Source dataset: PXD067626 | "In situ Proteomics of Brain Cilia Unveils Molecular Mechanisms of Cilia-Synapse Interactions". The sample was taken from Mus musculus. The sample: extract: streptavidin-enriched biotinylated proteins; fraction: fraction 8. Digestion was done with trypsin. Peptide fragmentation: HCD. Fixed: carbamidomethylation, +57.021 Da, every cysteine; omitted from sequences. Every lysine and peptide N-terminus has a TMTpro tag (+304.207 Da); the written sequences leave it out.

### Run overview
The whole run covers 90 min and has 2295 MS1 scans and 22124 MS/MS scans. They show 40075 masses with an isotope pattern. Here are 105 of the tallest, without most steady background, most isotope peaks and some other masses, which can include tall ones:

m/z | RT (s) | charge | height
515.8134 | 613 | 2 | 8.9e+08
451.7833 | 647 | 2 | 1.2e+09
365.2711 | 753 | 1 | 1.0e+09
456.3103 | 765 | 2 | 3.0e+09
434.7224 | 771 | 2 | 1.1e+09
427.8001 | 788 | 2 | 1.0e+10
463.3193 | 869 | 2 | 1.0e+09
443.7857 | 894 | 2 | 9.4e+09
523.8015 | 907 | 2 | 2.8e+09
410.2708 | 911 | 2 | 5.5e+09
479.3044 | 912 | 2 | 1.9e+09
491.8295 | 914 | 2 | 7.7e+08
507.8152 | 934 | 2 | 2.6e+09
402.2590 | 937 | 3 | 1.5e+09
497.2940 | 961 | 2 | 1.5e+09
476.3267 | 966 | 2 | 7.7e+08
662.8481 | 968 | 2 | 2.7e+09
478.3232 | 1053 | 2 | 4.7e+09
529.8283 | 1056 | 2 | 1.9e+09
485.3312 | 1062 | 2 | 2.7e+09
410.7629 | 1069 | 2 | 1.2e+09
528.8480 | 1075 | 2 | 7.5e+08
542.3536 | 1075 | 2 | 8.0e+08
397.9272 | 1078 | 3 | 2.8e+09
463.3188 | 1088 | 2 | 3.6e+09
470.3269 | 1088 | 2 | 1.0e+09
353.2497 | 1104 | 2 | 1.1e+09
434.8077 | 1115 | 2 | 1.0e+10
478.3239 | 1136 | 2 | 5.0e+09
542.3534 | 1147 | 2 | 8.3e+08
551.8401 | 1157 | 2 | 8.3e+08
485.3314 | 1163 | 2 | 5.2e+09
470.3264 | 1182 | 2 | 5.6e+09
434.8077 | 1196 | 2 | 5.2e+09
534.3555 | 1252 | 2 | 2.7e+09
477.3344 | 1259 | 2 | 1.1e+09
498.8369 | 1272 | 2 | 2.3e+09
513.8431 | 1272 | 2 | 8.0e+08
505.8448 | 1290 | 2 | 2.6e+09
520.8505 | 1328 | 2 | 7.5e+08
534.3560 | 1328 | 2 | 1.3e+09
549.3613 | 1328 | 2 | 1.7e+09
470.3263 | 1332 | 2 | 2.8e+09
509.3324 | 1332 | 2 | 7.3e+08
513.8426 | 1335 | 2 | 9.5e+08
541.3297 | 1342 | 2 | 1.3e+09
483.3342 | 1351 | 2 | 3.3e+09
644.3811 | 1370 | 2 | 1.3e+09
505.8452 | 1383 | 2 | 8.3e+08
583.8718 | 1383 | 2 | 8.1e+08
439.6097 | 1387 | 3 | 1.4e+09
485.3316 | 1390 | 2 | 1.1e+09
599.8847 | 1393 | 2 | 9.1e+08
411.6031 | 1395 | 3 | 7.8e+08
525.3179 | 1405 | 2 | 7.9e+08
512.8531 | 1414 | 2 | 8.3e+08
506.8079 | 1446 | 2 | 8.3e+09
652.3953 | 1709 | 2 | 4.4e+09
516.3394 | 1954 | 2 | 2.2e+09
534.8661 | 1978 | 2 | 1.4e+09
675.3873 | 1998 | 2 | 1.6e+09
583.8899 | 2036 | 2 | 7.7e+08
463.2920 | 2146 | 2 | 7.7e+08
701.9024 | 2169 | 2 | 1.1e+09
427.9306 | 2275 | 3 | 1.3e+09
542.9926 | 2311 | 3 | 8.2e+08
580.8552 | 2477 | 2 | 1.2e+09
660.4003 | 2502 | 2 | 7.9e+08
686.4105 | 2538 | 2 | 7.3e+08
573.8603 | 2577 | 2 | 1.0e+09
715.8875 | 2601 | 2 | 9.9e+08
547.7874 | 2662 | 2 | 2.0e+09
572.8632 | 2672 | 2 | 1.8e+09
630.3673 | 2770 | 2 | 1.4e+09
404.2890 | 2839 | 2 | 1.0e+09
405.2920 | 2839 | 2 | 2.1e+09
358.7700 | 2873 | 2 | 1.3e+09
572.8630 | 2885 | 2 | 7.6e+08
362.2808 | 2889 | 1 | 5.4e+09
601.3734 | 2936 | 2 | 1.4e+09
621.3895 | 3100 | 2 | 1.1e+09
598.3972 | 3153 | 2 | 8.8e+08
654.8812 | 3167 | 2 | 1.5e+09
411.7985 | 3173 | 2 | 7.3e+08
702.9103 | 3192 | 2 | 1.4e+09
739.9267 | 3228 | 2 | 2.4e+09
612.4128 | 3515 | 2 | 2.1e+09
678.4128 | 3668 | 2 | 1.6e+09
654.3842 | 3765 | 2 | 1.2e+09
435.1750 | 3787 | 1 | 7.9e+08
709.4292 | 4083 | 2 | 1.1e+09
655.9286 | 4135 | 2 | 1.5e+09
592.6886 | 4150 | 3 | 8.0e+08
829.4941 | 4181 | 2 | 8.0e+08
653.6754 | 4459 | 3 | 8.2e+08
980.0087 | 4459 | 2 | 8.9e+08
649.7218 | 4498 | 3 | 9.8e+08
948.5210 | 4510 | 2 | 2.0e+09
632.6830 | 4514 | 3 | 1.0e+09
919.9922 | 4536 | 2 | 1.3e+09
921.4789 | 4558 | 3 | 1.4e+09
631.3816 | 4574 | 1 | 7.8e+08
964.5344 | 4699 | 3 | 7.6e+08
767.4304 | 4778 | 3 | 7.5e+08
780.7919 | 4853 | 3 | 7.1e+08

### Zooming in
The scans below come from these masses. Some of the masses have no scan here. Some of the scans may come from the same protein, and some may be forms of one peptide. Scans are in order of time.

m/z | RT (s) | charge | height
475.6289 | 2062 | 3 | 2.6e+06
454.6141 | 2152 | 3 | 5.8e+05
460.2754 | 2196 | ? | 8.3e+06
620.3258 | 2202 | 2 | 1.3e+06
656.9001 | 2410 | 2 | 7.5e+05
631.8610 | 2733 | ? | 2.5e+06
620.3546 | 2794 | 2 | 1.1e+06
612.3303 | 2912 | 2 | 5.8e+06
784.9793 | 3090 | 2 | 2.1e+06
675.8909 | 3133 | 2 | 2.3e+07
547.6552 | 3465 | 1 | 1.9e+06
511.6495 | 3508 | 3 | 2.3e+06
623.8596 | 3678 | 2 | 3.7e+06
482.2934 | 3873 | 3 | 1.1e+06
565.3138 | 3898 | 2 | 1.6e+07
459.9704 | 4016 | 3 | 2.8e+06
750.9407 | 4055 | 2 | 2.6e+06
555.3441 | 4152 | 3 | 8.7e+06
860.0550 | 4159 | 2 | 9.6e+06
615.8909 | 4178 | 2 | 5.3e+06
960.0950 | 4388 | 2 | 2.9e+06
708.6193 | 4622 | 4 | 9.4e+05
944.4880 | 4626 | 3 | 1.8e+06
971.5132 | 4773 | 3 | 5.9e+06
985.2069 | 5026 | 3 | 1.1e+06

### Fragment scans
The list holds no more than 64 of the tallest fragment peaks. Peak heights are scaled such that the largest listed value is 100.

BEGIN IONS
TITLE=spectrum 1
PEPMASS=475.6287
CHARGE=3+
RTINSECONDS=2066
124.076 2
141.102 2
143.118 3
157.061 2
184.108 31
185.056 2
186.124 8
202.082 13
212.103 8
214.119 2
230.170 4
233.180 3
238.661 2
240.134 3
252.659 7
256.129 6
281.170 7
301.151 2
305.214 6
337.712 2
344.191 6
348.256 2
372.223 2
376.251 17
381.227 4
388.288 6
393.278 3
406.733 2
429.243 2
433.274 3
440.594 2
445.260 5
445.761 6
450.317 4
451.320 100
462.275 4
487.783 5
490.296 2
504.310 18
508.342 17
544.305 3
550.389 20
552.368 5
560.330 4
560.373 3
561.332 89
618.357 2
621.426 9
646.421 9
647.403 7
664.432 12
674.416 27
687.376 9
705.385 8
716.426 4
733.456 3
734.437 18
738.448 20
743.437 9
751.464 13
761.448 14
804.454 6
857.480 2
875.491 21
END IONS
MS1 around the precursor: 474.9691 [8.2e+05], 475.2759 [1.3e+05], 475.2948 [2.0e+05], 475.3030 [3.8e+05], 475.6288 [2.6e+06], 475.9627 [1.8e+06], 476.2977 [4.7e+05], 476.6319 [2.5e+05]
ID: AQGLSNVK (almost certain, 99%)
Protein: Methyltransferase-like 26 (Mettl26, Q9DCS2)
Matched peaks:
186.124 → int NV-28
202.082 → int SN
214.119 → int NV
301.151 → int SNV
305.214 → cleaved tag
348.256 → a1
376.251 → b1
451.320 → y1
504.310 → b2
544.305 → b3-17
550.389 → y2
561.332 → b3
646.421 → y3-18
647.403 → y3-17
664.432 → y3
674.416 → b4
733.456 → y4-18
734.437 → y4-17
743.437 → b5-18
751.464 → y4
761.448 → b5
857.480 → b6-18
875.491 → b6

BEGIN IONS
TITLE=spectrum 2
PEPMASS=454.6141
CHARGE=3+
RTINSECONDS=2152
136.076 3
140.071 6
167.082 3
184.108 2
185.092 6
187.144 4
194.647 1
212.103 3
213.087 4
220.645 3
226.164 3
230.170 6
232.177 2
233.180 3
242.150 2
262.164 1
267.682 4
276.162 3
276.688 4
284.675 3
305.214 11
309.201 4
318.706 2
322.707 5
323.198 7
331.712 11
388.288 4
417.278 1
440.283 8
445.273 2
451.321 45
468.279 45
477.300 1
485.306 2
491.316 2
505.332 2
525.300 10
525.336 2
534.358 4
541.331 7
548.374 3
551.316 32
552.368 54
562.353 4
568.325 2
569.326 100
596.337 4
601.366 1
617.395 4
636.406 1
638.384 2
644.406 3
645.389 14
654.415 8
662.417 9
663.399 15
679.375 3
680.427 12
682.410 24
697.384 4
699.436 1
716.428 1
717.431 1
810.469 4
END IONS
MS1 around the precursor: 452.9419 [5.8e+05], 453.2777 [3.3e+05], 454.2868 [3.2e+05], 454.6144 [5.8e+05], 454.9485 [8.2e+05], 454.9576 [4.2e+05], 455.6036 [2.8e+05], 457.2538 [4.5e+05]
ID: SGFTITK (more likely than not, 80%); something else (less likely, 20%)
Protein: Nucleoside diphosphate kinase homolog 7 (Nme7, Q9QXL8), if the peptide is right
Matched peaks:
226.164 → y1^2+
267.682 → y2-18^2+
276.688 → y2^2+
305.214 → cleaved tag
451.321 → y1
534.358 → y2-18
552.368 → y2
596.337 → b3
679.375 → b4-18
697.384 → b4
810.469 → b5

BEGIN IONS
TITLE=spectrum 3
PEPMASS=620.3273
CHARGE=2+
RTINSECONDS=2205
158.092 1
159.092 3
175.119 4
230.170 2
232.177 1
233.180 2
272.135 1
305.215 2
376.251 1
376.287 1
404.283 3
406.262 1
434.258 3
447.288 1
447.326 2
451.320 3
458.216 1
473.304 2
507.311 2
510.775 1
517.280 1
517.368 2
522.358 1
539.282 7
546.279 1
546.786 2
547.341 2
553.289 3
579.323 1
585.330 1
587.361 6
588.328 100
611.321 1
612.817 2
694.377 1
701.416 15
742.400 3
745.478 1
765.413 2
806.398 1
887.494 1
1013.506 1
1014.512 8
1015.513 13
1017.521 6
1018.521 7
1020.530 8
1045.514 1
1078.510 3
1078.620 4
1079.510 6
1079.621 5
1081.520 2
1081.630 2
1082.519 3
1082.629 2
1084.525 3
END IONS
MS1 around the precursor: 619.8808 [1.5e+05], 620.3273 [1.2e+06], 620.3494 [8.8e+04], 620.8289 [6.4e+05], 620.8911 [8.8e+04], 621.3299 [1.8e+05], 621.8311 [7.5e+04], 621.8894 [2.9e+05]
ID: ELM[+15.9949]AWNR (highly likely, 90%)
Protein: Small ribosomal subunit protein mS26 (Mrps26, Q80ZS3)
Matched peaks:
158.092 → y1-17
159.092 → immonium W
175.119 → y1
272.135 → y2-17
305.215 → cleaved tag
406.262 → a1
434.258 → b1
458.216 → y3-17
546.279 → y4
547.341 → b2
588.328 → p-64^2+
611.321 → p-18^2+
694.377 → b3
701.416 → b4-64
742.400 → y6-64
765.413 → b4
806.398 → y6
887.494 → b5-64

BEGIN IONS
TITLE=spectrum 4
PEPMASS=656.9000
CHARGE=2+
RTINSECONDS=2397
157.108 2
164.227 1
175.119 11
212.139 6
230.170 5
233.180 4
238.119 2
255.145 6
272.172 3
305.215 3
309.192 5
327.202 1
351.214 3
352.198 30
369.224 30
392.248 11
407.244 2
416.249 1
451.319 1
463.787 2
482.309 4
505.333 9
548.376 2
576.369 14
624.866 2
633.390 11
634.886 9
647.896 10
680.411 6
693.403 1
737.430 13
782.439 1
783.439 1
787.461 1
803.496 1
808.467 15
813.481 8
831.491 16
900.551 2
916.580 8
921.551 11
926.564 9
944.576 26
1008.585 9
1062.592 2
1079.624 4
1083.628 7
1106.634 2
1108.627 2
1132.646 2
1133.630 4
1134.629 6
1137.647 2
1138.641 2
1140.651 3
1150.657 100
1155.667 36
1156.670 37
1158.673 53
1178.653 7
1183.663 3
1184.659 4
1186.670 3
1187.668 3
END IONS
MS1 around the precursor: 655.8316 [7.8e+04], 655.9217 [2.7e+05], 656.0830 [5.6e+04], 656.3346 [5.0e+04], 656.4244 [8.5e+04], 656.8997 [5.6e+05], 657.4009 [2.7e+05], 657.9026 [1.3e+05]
ID: SLAGPTIPPR (almost certain, 99%)
Protein: Microtubule-associated protein 1A (Map1a, Q9QYR6)
Matched peaks:
157.108 → y1-18
175.119 → y1
255.145 → y2-17
272.172 → y2
305.215 → cleaved tag
351.214 → y3-18
352.198 → y3-17
369.224 → y3
392.248 → b1
482.309 → y4
505.333 → b2
548.376 → a3
576.369 → b3
633.390 → b4
647.896 → p-18^2+
680.411 → y6
737.430 → y7
803.496 → a6
808.467 → y8
813.481 → b6-18
831.491 → b6
916.580 → a7
921.551 → y9
926.564 → b7-18
944.576 → b7

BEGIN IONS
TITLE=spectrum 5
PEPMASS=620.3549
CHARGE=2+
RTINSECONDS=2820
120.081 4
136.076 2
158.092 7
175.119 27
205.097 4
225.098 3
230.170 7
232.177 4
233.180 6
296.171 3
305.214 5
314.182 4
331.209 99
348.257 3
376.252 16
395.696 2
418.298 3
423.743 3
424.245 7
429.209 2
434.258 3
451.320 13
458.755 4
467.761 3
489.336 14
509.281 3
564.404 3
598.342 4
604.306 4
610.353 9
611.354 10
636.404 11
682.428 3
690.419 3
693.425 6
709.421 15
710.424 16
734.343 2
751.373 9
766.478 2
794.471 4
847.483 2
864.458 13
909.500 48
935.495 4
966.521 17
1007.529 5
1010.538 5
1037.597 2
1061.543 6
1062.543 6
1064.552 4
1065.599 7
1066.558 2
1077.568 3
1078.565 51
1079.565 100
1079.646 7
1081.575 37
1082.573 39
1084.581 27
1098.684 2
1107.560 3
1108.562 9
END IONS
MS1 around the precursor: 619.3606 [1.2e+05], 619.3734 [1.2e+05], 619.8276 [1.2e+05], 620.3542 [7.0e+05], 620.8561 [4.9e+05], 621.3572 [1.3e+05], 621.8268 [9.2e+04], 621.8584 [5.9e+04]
ID: ALFGTDGVR (almost certain, 99%)
Protein: Nucleoside diphosphate kinase homolog 7 (Nme7, Q9QXL8)
Matched peaks:
120.081 → immonium F
158.092 → y1-17
175.119 → y1
205.097 → int FG
305.214 → cleaved tag
314.182 → y3-17
331.209 → y3
348.257 → a1
376.252 → b1
429.209 → y4-17
489.336 → b2
604.306 → y6
611.354 → p-18^2+
636.404 → b3
693.425 → b4
734.343 → y7-17
751.373 → y7
766.478 → a5
794.471 → b5
864.458 → y8
909.500 → b6
966.521 → b7
1037.597 → a8
1065.599 → b8

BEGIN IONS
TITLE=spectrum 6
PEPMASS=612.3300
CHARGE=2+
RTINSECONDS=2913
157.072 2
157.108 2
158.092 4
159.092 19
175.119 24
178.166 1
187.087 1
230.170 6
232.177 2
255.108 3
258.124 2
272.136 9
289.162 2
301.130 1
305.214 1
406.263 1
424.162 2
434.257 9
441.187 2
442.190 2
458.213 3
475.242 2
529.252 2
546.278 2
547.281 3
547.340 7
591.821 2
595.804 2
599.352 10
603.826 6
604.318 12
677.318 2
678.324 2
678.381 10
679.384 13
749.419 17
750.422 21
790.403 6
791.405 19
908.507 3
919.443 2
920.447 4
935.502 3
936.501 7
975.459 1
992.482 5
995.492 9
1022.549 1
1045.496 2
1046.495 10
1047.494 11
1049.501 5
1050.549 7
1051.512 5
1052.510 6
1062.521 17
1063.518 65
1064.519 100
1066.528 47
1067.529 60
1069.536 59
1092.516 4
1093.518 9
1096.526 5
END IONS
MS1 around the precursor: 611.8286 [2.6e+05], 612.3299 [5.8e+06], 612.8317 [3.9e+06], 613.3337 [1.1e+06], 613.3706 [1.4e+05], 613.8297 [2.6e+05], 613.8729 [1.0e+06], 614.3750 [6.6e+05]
Relative to scan 3, this peptide measures about 15.99 Da lighter. Shared peaks include scan 3's b1, b2, y1 and y4. Shifted by that mass: that scan's b3 to 678.381, b4 to 749.419, y6 to 790.403.
ID: ELMAWNR (almost certain, 99%)
Protein: Small ribosomal subunit protein mS26 (Mrps26, Q80ZS3)
Matched peaks:
157.108 → y1-18
158.092 → y1-17
159.092 → immonium W
175.119 → y1
272.136 → y2-17
289.162 → y2
305.214 → cleaved tag
406.263 → a1
434.257 → b1
458.213 → y3-17
475.242 → y3
529.252 → y4-17
546.278 → y4
547.340 → b2
677.318 → y5
678.381 → b3
749.419 → b4
790.403 → y6
935.502 → b5

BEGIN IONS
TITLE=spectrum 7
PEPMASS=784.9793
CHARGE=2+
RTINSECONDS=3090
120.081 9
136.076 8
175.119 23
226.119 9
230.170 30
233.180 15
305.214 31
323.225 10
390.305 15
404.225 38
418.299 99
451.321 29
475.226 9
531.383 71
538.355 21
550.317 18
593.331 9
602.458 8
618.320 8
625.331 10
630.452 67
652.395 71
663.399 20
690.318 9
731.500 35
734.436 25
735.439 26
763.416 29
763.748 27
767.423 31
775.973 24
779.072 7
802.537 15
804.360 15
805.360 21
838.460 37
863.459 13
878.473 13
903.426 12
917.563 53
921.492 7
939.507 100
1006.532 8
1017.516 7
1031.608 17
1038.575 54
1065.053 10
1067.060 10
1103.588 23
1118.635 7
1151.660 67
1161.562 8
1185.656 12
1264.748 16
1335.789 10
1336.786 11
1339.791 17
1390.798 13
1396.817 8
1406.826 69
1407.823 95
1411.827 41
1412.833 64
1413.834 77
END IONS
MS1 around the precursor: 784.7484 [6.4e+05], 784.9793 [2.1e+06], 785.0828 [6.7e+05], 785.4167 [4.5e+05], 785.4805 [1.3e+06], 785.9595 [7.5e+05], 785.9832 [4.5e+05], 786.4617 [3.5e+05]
ID: LLVTADNSK (almost certain, 99%)
Protein: Sodium-driven chloride bicarbonate exchanger (Slc4a10, Q5DTL9)
Matched peaks:
305.214 → cleaved tag
390.305 → a1
418.299 → b1
451.321 → y1
531.383 → b2
538.355 → y2
602.458 → a3
630.452 → b3
652.395 → y3
731.500 → b4
767.423 → y4
775.973 → p-18^2+
802.537 → b5
838.460 → y5
917.563 → b6
921.492 → y6-18
939.507 → y6
1031.608 → b7
1038.575 → y7
1118.635 → b8
1151.660 → y8

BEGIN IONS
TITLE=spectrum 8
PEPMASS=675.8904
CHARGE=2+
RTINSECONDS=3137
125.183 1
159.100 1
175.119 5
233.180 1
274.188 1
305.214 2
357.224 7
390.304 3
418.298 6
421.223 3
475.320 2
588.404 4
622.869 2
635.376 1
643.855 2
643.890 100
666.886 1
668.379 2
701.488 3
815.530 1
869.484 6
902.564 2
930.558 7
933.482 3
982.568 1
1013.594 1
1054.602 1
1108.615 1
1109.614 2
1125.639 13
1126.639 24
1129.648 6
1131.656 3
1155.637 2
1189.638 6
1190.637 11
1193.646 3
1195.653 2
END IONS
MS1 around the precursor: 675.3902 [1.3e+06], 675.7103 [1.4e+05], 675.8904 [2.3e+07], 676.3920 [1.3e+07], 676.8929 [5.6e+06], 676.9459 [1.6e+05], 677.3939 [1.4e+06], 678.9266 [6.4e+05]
ID: IGLINDM[+15.9949]VR (almost certain, 99%)
Protein: Eukaryotic translation initiation factor 3 subunit A (Eif3a, P23116)
Matched peaks:
175.119 → y1
274.188 → y2
305.214 → cleaved tag
357.224 → y3-64
390.304 → a1
418.298 → b1
421.223 → y3
475.320 → b2
588.404 → b3
643.890 → p-64^2+
666.886 → p-18^2+
701.488 → b4
815.530 → b5
869.484 → y8-64
902.564 → a6
930.558 → b6
933.482 → y8
1013.594 → b7-64

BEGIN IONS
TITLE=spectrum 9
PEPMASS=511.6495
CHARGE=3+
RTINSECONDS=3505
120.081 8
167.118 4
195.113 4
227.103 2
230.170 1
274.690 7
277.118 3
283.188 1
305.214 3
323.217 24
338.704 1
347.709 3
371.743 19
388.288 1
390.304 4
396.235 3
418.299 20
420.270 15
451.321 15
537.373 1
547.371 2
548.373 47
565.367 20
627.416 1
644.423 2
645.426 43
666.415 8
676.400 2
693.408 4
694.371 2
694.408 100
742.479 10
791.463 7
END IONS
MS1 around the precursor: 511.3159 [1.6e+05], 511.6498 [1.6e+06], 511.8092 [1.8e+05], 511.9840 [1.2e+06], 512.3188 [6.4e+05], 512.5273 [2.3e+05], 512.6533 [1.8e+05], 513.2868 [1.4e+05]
ID: IFEPPPPK (almost certain, 99%)
Protein: ATP-dependent RNA helicase DHX15 (Dhx15, O35286)
Matched peaks:
120.081 → immonium F
167.118 → int PP-28
195.113 → int PP
227.103 → int EP
274.690 → y2^2+
277.118 → int FE
305.214 → cleaved tag
323.217 → y3^2+
371.743 → y4^2+
390.304 → a1
418.299 → b1
420.270 → y5^2+
451.321 → y1
537.373 → a2
548.373 → y2
565.367 → b2
627.416 → y3-18
645.426 → y3
666.415 → a3
676.400 → b3-18
694.408 → b3
742.479 → y4
791.463 → b4

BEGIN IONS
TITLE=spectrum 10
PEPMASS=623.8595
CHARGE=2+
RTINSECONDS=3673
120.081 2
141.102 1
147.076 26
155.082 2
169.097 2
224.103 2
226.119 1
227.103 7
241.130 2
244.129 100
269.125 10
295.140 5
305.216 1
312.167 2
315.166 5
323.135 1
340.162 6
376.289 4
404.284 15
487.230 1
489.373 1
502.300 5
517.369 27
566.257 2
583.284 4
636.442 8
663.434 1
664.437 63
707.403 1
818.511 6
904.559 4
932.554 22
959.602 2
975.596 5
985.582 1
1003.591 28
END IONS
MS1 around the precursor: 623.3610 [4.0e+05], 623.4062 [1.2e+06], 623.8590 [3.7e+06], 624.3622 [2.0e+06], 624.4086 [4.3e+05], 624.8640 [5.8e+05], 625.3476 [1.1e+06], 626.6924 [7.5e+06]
ID: VLFPGNAPQ (almost certain, 99%)
Protein: Microtubule-associated protein 1A (Map1a, Q9QYR6)
Matched peaks:
120.081 → immonium F
141.102 → int AP-28
147.076 → y1
155.082 → int PG
169.097 → int AP
226.119 → y2-18
227.103 → y2-17
244.129 → y2
269.125 → int PGN
305.216 → cleaved tag
315.166 → y3
340.162 → int PGNA
376.289 → a1
404.284 → b1
489.373 → a2
517.369 → b2
566.257 → y6-17
583.284 → y6
636.442 → a3
664.437 → b3
818.511 → b5
904.559 → a6
932.554 → b6
975.596 → a7
985.582 → b7-18
1003.591 → b7

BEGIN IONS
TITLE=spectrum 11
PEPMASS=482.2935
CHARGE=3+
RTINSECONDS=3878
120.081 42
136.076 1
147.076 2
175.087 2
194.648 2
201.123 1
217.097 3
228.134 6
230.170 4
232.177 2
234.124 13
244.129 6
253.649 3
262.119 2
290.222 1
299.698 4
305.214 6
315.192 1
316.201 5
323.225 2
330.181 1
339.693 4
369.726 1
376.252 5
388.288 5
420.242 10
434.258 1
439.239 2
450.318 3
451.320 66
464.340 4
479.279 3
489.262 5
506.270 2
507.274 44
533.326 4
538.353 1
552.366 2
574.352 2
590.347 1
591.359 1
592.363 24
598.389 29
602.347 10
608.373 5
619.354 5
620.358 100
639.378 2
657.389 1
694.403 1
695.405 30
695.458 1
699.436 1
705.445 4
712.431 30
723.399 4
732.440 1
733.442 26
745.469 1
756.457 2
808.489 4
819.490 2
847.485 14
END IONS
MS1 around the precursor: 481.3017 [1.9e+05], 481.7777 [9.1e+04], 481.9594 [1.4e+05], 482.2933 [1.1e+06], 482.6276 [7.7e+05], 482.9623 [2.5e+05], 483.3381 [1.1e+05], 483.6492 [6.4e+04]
ID: DSLINFK (almost certain, 98%)
Protein: TBC1 domain family member 9B (Tbc1d9b, Q5SVR0)
Matched peaks:
120.081 → immonium F
201.123 → int SL
228.134 → int IN
234.124 → int NF-28
262.119 → int NF
299.698 → y2^2+
305.214 → cleaved tag
420.242 → b1
451.320 → y1
479.279 → a2
489.262 → b2-18
507.274 → b2
592.363 → a3
598.389 → y2
602.347 → b3-18
620.358 → b3
695.405 → y3-17
705.445 → a4
712.431 → y3
733.442 → b4
808.489 → y4-17
819.490 → a5
847.485 → b5

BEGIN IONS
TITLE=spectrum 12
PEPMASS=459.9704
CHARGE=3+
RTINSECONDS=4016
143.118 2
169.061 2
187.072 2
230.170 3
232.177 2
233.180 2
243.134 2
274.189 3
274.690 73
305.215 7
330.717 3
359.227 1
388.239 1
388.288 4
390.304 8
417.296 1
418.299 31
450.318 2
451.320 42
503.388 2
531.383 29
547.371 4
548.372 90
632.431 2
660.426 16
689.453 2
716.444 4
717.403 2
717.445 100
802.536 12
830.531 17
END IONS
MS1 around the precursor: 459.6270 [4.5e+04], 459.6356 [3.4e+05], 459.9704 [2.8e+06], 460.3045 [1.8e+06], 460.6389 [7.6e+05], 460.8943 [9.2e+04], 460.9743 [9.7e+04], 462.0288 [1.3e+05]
ID: LIEGLPK (almost certain, 99%)
Protein: Large ribosomal subunit protein mL37 (Mrpl37, Q921S7)
Matched peaks:
169.061 → int EG-18
187.072 → int EG
243.134 → int IE
274.690 → y2^2+
305.215 → cleaved tag
390.304 → a1
418.299 → b1
451.320 → y1
503.388 → a2
531.383 → b2
548.372 → y2
632.431 → a3
660.426 → b3
689.453 → p^2+
717.445 → b4
802.536 → a5
830.531 → b5

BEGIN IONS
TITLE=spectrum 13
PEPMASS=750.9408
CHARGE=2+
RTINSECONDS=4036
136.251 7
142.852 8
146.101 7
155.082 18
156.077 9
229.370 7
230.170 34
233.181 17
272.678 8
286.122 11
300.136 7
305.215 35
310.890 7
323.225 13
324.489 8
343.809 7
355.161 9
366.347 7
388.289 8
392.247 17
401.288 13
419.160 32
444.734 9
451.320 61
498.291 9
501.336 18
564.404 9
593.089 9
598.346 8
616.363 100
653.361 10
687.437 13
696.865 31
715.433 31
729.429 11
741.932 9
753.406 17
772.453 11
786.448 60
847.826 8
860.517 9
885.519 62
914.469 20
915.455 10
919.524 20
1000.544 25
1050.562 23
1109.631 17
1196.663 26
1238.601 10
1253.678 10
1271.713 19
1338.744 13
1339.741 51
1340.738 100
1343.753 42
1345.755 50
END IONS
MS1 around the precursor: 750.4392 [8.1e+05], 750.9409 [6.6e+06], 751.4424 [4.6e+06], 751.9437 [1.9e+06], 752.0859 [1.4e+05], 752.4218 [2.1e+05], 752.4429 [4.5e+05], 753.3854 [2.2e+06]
ID: PVDVGFMK (almost certain, 99%)
Protein: Septin-5 (Septin5, Q9Z2Q6)
Matched peaks:
305.215 → cleaved tag
451.320 → y1
501.336 → b2
598.346 → b3-18
616.363 → b3
687.437 → a4
715.433 → b4
729.429 → y3
741.932 → p-18^2+
772.453 → b5
786.448 → y4
885.519 → y5
919.524 → b6
1000.544 → y6
1050.562 → b7

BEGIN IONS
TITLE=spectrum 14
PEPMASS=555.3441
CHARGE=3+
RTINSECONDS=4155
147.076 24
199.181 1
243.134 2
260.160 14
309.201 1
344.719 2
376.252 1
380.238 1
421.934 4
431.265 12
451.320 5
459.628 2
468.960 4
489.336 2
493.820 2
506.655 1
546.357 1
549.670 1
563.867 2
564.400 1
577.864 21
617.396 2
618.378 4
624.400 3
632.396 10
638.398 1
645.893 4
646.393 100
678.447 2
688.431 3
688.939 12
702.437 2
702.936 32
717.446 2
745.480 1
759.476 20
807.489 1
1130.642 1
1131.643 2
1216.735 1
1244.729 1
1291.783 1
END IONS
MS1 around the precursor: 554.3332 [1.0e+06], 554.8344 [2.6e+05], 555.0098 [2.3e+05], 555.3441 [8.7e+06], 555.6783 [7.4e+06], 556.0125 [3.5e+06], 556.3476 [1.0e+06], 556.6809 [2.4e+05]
ID: ALEVIRPAHILQ (almost certain, 99%)
Protein: Eukaryotic translation initiation factor 3 subunit A (Eif3a, P23116)
Matched peaks:
147.076 → y1
243.134 → y2-17
260.160 → y2
376.252 → b1
489.336 → b2
493.820 → b6^2+
549.670 → p-17^3+
577.864 → b8^2+
618.378 → b3
646.393 → b9^2+
702.936 → b10^2+
717.446 → b4
759.476 → b11^2+
1291.783 → b9

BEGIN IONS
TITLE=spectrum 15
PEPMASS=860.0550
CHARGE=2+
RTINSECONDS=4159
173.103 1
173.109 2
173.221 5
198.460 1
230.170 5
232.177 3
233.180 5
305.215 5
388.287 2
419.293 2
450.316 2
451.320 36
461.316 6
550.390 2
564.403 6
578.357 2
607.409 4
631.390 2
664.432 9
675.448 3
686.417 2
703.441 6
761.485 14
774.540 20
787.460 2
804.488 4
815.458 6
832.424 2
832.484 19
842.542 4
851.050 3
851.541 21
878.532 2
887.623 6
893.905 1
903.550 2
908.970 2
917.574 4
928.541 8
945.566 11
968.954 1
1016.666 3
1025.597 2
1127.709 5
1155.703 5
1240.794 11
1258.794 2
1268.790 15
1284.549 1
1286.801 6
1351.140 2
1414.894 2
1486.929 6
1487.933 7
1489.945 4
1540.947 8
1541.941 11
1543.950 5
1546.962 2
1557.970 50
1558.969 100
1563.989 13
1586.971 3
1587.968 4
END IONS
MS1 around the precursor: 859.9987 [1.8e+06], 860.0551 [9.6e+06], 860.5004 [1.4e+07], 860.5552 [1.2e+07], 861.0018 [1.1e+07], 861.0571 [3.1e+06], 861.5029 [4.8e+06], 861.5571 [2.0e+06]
ID: RLEEIPLIK (almost certain, 99%)
Protein: Eukaryotic translation initiation factor 3 subunit A (Eif3a, P23116)
Matched peaks:
305.215 → cleaved tag
451.320 → y1
461.316 → b1
564.403 → y2
578.357 → b7^2+
675.448 → a3
686.417 → b3-17
703.441 → b3
774.540 → y4
804.488 → a4
815.458 → b4-17
832.484 → b4
851.050 → p-18^2+
851.541 → p-17^2+
887.623 → y5
917.574 → a5
928.541 → b5-17
945.566 → b5
1016.666 → y6
1025.597 → b6-17
1127.709 → a7
1155.703 → b7
1240.794 → y8-18
1258.794 → y8
1268.790 → b8

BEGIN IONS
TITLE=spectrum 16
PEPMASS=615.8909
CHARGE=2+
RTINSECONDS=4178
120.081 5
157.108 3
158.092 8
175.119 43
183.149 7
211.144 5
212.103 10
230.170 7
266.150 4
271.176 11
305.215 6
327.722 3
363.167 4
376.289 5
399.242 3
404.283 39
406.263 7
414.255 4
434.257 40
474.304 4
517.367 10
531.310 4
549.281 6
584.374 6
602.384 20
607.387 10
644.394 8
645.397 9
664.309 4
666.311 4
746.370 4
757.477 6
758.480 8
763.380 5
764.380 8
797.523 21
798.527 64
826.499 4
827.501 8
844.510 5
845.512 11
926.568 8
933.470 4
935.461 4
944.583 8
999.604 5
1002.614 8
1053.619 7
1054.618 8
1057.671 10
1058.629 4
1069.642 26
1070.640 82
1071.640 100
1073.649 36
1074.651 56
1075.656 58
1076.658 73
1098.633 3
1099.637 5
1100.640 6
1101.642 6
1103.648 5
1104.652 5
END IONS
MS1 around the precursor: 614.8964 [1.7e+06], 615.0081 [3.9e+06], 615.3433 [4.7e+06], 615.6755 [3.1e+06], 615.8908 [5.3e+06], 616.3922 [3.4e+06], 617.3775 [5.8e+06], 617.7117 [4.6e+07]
ID: EPILSVLR (almost certain, 99%)
Protein: Methyltransferase-like 26 (Mettl26, Q9DCS2)
Matched peaks:
157.108 → y1-18
158.092 → y1-17
175.119 → y1
271.176 → y2-17
305.215 → cleaved tag
406.263 → a1
434.257 → b1
474.304 → y4
531.310 → b2
644.394 → b3
757.477 → b4
797.523 → y7
826.499 → b5-18
844.510 → b5

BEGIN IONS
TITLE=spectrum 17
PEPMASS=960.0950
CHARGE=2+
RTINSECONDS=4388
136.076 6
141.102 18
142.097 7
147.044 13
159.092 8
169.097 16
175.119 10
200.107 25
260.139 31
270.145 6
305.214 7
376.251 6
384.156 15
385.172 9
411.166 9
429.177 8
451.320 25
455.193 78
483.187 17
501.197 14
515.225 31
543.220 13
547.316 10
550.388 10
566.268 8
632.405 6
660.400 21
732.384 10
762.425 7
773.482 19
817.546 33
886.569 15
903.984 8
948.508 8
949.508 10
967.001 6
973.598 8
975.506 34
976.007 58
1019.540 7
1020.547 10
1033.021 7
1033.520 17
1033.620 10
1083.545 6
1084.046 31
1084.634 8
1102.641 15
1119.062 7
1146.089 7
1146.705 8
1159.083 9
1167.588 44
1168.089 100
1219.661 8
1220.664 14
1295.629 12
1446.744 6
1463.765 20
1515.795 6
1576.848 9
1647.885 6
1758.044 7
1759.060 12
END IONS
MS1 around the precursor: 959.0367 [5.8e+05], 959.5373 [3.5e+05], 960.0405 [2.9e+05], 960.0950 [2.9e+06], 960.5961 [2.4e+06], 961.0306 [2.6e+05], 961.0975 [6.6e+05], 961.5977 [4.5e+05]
ID: AGNILLSEPGLVK (almost certain, 99%)
Protein: Serine/threonine-protein kinase TAO2 (Taok2, Q6ZQ29)
Matched peaks:
305.214 → cleaved tag
376.251 → b1
451.320 → y1
547.316 → b3
550.388 → y2
632.405 → a4
660.400 → b4
773.482 → b5
817.546 → y5
886.569 → b6
973.598 → b7
1033.620 → y7
1084.634 → b8-18
1102.641 → b8
1146.705 → y8

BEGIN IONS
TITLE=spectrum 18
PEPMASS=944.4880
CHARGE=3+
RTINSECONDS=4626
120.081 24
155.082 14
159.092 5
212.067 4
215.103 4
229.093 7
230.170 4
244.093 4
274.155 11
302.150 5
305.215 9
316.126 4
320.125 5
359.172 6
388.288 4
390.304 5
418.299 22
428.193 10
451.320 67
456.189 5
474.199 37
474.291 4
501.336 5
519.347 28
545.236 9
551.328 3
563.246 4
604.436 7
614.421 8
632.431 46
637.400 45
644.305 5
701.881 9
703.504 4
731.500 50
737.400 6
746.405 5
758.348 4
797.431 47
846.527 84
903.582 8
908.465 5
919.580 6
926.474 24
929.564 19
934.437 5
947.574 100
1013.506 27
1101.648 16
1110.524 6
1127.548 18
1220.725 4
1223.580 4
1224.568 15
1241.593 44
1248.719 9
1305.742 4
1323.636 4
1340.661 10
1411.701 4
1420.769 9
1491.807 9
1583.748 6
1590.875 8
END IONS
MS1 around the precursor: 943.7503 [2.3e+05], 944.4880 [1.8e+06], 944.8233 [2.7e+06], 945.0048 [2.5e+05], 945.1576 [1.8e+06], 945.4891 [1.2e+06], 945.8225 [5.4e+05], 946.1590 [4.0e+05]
ID: LTIVDTPGFGDAVNNSECWK (almost certain, 99%)
Protein: Septin-5 (Septin5, Q9Z2Q6)
Matched peaks:
120.081 → immonium F
155.082 → int PG
159.092 → immonium W
215.103 → int VD
229.093 → int NN
244.093 → int GDA
302.150 → int PGF
305.215 → cleaved tag
316.126 → int NNS
320.125 → int FGD
359.172 → int PGFG
390.304 → a1
418.299 → b1
451.320 → y1
474.199 → int PGFGD
501.336 → b2-18
519.347 → b2
545.236 → int PGFGDA
604.436 → a3
614.421 → b3-18
632.431 → b3
637.400 → y2
703.504 → a4
731.500 → b4
797.431 → y3
846.527 → b5
908.465 → y4-18
919.580 → a6
926.474 → y4
929.564 → b6-18
934.437 → y14-17^2+
947.574 → b6
1013.506 → y5
1101.648 → b8
1110.524 → y6-17
1127.548 → y6
1220.725 → a9
1223.580 → y7-18
1224.568 → y7-17
1241.593 → y7
1248.719 → b9
1305.742 → b10
1323.636 → y8-17
1340.661 → y8
1411.701 → y9
1420.769 → b11
1491.807 → b12
1583.748 → y11
1590.875 → b13

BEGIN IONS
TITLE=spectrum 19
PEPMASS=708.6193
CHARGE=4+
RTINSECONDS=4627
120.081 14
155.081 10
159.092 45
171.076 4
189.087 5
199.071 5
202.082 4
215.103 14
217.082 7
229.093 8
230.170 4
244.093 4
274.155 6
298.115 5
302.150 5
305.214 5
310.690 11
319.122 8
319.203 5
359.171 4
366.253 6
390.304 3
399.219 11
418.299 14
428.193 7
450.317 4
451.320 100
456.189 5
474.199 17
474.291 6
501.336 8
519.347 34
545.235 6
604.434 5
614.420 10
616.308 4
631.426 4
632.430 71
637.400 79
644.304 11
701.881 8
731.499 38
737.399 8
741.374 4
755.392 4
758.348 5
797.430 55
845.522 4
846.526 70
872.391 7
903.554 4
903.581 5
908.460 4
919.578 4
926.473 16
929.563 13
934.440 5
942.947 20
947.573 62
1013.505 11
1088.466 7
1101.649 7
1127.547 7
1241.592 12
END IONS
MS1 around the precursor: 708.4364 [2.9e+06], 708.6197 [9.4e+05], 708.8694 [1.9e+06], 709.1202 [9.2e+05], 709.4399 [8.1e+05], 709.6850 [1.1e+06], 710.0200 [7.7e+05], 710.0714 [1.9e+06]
The same neutral mass as scan 18, at another charge and at about the same time. Shared peaks include scan 18's b8, y1, y2, y3, y4, y5, y6 and y7.
ID: LTIVDTPGFGDAVNNSECWK (almost certain, 99%)
Protein: Septin-5 (Septin5, Q9Z2Q6)
Matched peaks:
120.081 → immonium F
155.081 → int PG
159.092 → immonium W
189.087 → int DT-28
199.071 → int DT-18
202.082 → int NS
215.103 → int VD
217.082 → int DT
229.093 → int NN
244.093 → int GDA
302.150 → int PGF
305.214 → cleaved tag
310.690 → y2-17^2+
319.203 → y2^2+
359.171 → int PGFG
390.304 → a1
399.219 → y3^2+
418.299 → b1
451.320 → y1
474.199 → int PGFGD
501.336 → b2-18
519.347 → b2
545.235 → int PGFGDA
604.434 → a3
614.420 → b3-18
632.430 → b3
637.400 → y2
731.499 → b4
797.430 → y3
846.526 → b5
908.460 → y4-18
919.578 → a6
926.473 → y4
929.563 → b6-18
934.440 → y14-17^2+
942.947 → y14^2+
947.573 → b6
1013.505 → y5
1101.649 → b8
1127.547 → y6
1241.592 → y7

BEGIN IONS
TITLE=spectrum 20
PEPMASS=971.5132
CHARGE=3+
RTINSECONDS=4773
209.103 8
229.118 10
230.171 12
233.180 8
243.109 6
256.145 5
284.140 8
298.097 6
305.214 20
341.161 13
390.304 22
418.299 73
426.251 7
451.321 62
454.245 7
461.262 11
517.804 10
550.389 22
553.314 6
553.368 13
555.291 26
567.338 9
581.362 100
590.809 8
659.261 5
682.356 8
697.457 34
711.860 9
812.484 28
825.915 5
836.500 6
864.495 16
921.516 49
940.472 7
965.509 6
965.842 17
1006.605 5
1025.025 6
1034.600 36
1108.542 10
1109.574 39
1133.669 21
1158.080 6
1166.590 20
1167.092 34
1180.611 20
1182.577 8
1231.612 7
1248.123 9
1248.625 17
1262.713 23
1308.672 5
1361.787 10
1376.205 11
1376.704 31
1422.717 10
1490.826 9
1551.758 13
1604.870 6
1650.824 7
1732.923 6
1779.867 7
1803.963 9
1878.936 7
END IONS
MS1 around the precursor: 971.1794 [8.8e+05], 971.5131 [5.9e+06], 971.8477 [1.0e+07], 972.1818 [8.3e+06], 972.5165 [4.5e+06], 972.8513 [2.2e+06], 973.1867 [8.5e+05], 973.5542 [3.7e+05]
ID: LYPWGIVEVENQAHCDFVK (almost certain, 99%)
Protein: Septin-5 (Septin5, Q9Z2Q6)
Matched peaks:
209.103 → int AH
229.118 → int VE
243.109 → int NQ
256.145 → int PW-28
284.140 → int PW
298.097 → int HC
305.214 → cleaved tag
341.161 → int PWG
390.304 → a1
418.299 → b1
451.321 → y1
454.245 → int PWGI
550.389 → y2
553.314 → int PWGIV
553.368 → a2
555.291 → y6^2+
581.362 → b2
590.809 → y7^2+
682.356 → int PWGIVE
697.457 → y3
711.860 → y9^2+
812.484 → y4
825.915 → y11^2+
836.500 → a4
864.495 → b4
921.516 → b5
965.509 → p-18^3+
965.842 → p-17^3+
1006.605 → a6
1025.025 → y15^2+
1034.600 → b6
1108.542 → b16^2+
1109.574 → y6
1133.669 → b7
1158.080 → y17-17^2+
1166.590 → y17^2+
1167.092 → y17^2+ iso1
1180.611 → y7
1231.612 → b18^2+
1248.123 → y18^2+
1248.625 → y18^2+ iso1
1262.713 → b8
1308.672 → y8
1361.787 → b9
1422.717 → y9
1490.826 → b10
1551.758 → y10
1604.870 → b11
1650.824 → y11
1732.923 → b12
1779.867 → y12
1803.963 → b13
1878.936 → y13

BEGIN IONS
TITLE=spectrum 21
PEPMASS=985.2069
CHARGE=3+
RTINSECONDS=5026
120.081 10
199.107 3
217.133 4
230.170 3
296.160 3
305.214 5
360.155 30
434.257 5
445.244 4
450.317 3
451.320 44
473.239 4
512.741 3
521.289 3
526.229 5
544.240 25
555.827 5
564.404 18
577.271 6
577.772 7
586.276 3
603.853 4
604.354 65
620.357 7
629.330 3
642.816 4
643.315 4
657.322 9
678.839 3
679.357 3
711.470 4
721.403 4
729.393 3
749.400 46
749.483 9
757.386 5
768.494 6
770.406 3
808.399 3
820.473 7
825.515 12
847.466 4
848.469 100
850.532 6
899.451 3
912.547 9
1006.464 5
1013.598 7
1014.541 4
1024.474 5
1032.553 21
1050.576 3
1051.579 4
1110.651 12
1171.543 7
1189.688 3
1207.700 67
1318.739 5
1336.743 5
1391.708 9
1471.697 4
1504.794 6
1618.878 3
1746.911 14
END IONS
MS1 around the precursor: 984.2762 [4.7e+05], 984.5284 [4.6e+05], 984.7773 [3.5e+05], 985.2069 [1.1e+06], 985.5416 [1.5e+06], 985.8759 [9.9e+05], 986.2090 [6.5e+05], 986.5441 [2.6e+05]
ID: ETVDVPSPFDLLEPPTSGGFLK (almost certain, 99%)
Protein: Microtubule-associated protein 1A (Map1a, Q9QYR6)
Matched peaks:
120.081 → immonium F
199.107 → int PT
296.160 → int PPT
305.214 → cleaved tag
360.155 → int PFD
434.257 → b1
451.320 → y1
473.239 → int PFDL
544.240 → int PSPFD
555.827 → y8^2+
564.404 → y2
604.354 → y9^2+
657.322 → int PSPFDL
711.470 → y3
721.403 → a4
749.400 → b4
768.494 → y4
820.473 → a5
825.515 → y5
848.469 → b5
912.547 → y6
1013.598 → y7
1014.541 → b7-18
1032.553 → b7
1110.651 → y8
1189.688 → y9-18
1207.700 → y9
1318.739 → y10-18
1336.743 → y10
1391.708 → b10
1504.794 → b11
1746.911 → b13

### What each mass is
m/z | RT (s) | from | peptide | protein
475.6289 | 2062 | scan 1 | AQGLSNVK | Mettl26
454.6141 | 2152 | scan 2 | SGFTITK (uncertain) | Nme7, if the peptide is right
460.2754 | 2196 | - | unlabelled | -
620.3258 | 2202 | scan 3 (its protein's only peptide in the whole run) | ELM[+15.9949]AWNR | Mrps26 (rests on one peptide)
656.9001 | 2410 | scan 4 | SLAGPTIPPR | Map1a
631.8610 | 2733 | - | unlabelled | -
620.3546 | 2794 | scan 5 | ALFGTDGVR | Nme7
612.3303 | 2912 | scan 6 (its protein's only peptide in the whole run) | ELMAWNR | Mrps26 (rests on one peptide)
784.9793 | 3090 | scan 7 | LLVTADNSK | Slc4a10
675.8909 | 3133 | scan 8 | IGLINDM[+15.9949]VR | Eif3a
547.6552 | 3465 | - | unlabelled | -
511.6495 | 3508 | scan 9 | IFEPPPPK | Dhx15
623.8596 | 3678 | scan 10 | VLFPGNAPQ | Map1a
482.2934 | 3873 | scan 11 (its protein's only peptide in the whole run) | DSLINFK | Tbc1d9b (rests on one peptide)
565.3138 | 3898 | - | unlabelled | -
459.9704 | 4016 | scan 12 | LIEGLPK | Mrpl37
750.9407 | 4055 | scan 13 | PVDVGFMK | Septin5
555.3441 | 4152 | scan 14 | ALEVIRPAHILQ | Eif3a
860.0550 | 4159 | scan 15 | RLEEIPLIK | Eif3a
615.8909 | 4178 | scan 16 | EPILSVLR | Mettl26
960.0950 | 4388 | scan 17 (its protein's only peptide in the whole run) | AGNILLSEPGLVK | Taok2 (rests on one peptide)
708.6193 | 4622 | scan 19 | LTIVDTPGFGDAVNNSECWK | Septin5
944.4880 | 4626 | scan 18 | LTIVDTPGFGDAVNNSECWK | Septin5
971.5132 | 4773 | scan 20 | LYPWGIVEVENQAHCDFVK | Septin5
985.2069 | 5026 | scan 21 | ETVDVPSPFDLLEPPTSGGFLK | Map1a

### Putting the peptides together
- Scans 1 and 16: 2 peptides of Methyltransferase-like 26 (Mettl26, Q9DCS2). These scans cover residues 12-19 and 73-80 of its 204 residues.
- Scans 4, 10 and 21: 3 peptides of Microtubule-associated protein 1A (Map1a, Q9QYR6). These scans cover residues 13-34, 265-273 and 2008-2017 of its 2776 residues.
- Scans 8, 14 and 15: 3 peptides of Eukaryotic translation initiation factor 3 subunit A (Eif3a, P23116). These scans cover residues 368-376, 533-544 and 703-711 of its 1344 residues.
- Scans 13, 18, 19 and 20: 3 peptides of Septin-5 (Septin5, Q9Z2Q6). These scans cover residues 104-123, 169-176 and 264-282 of its 369 residues.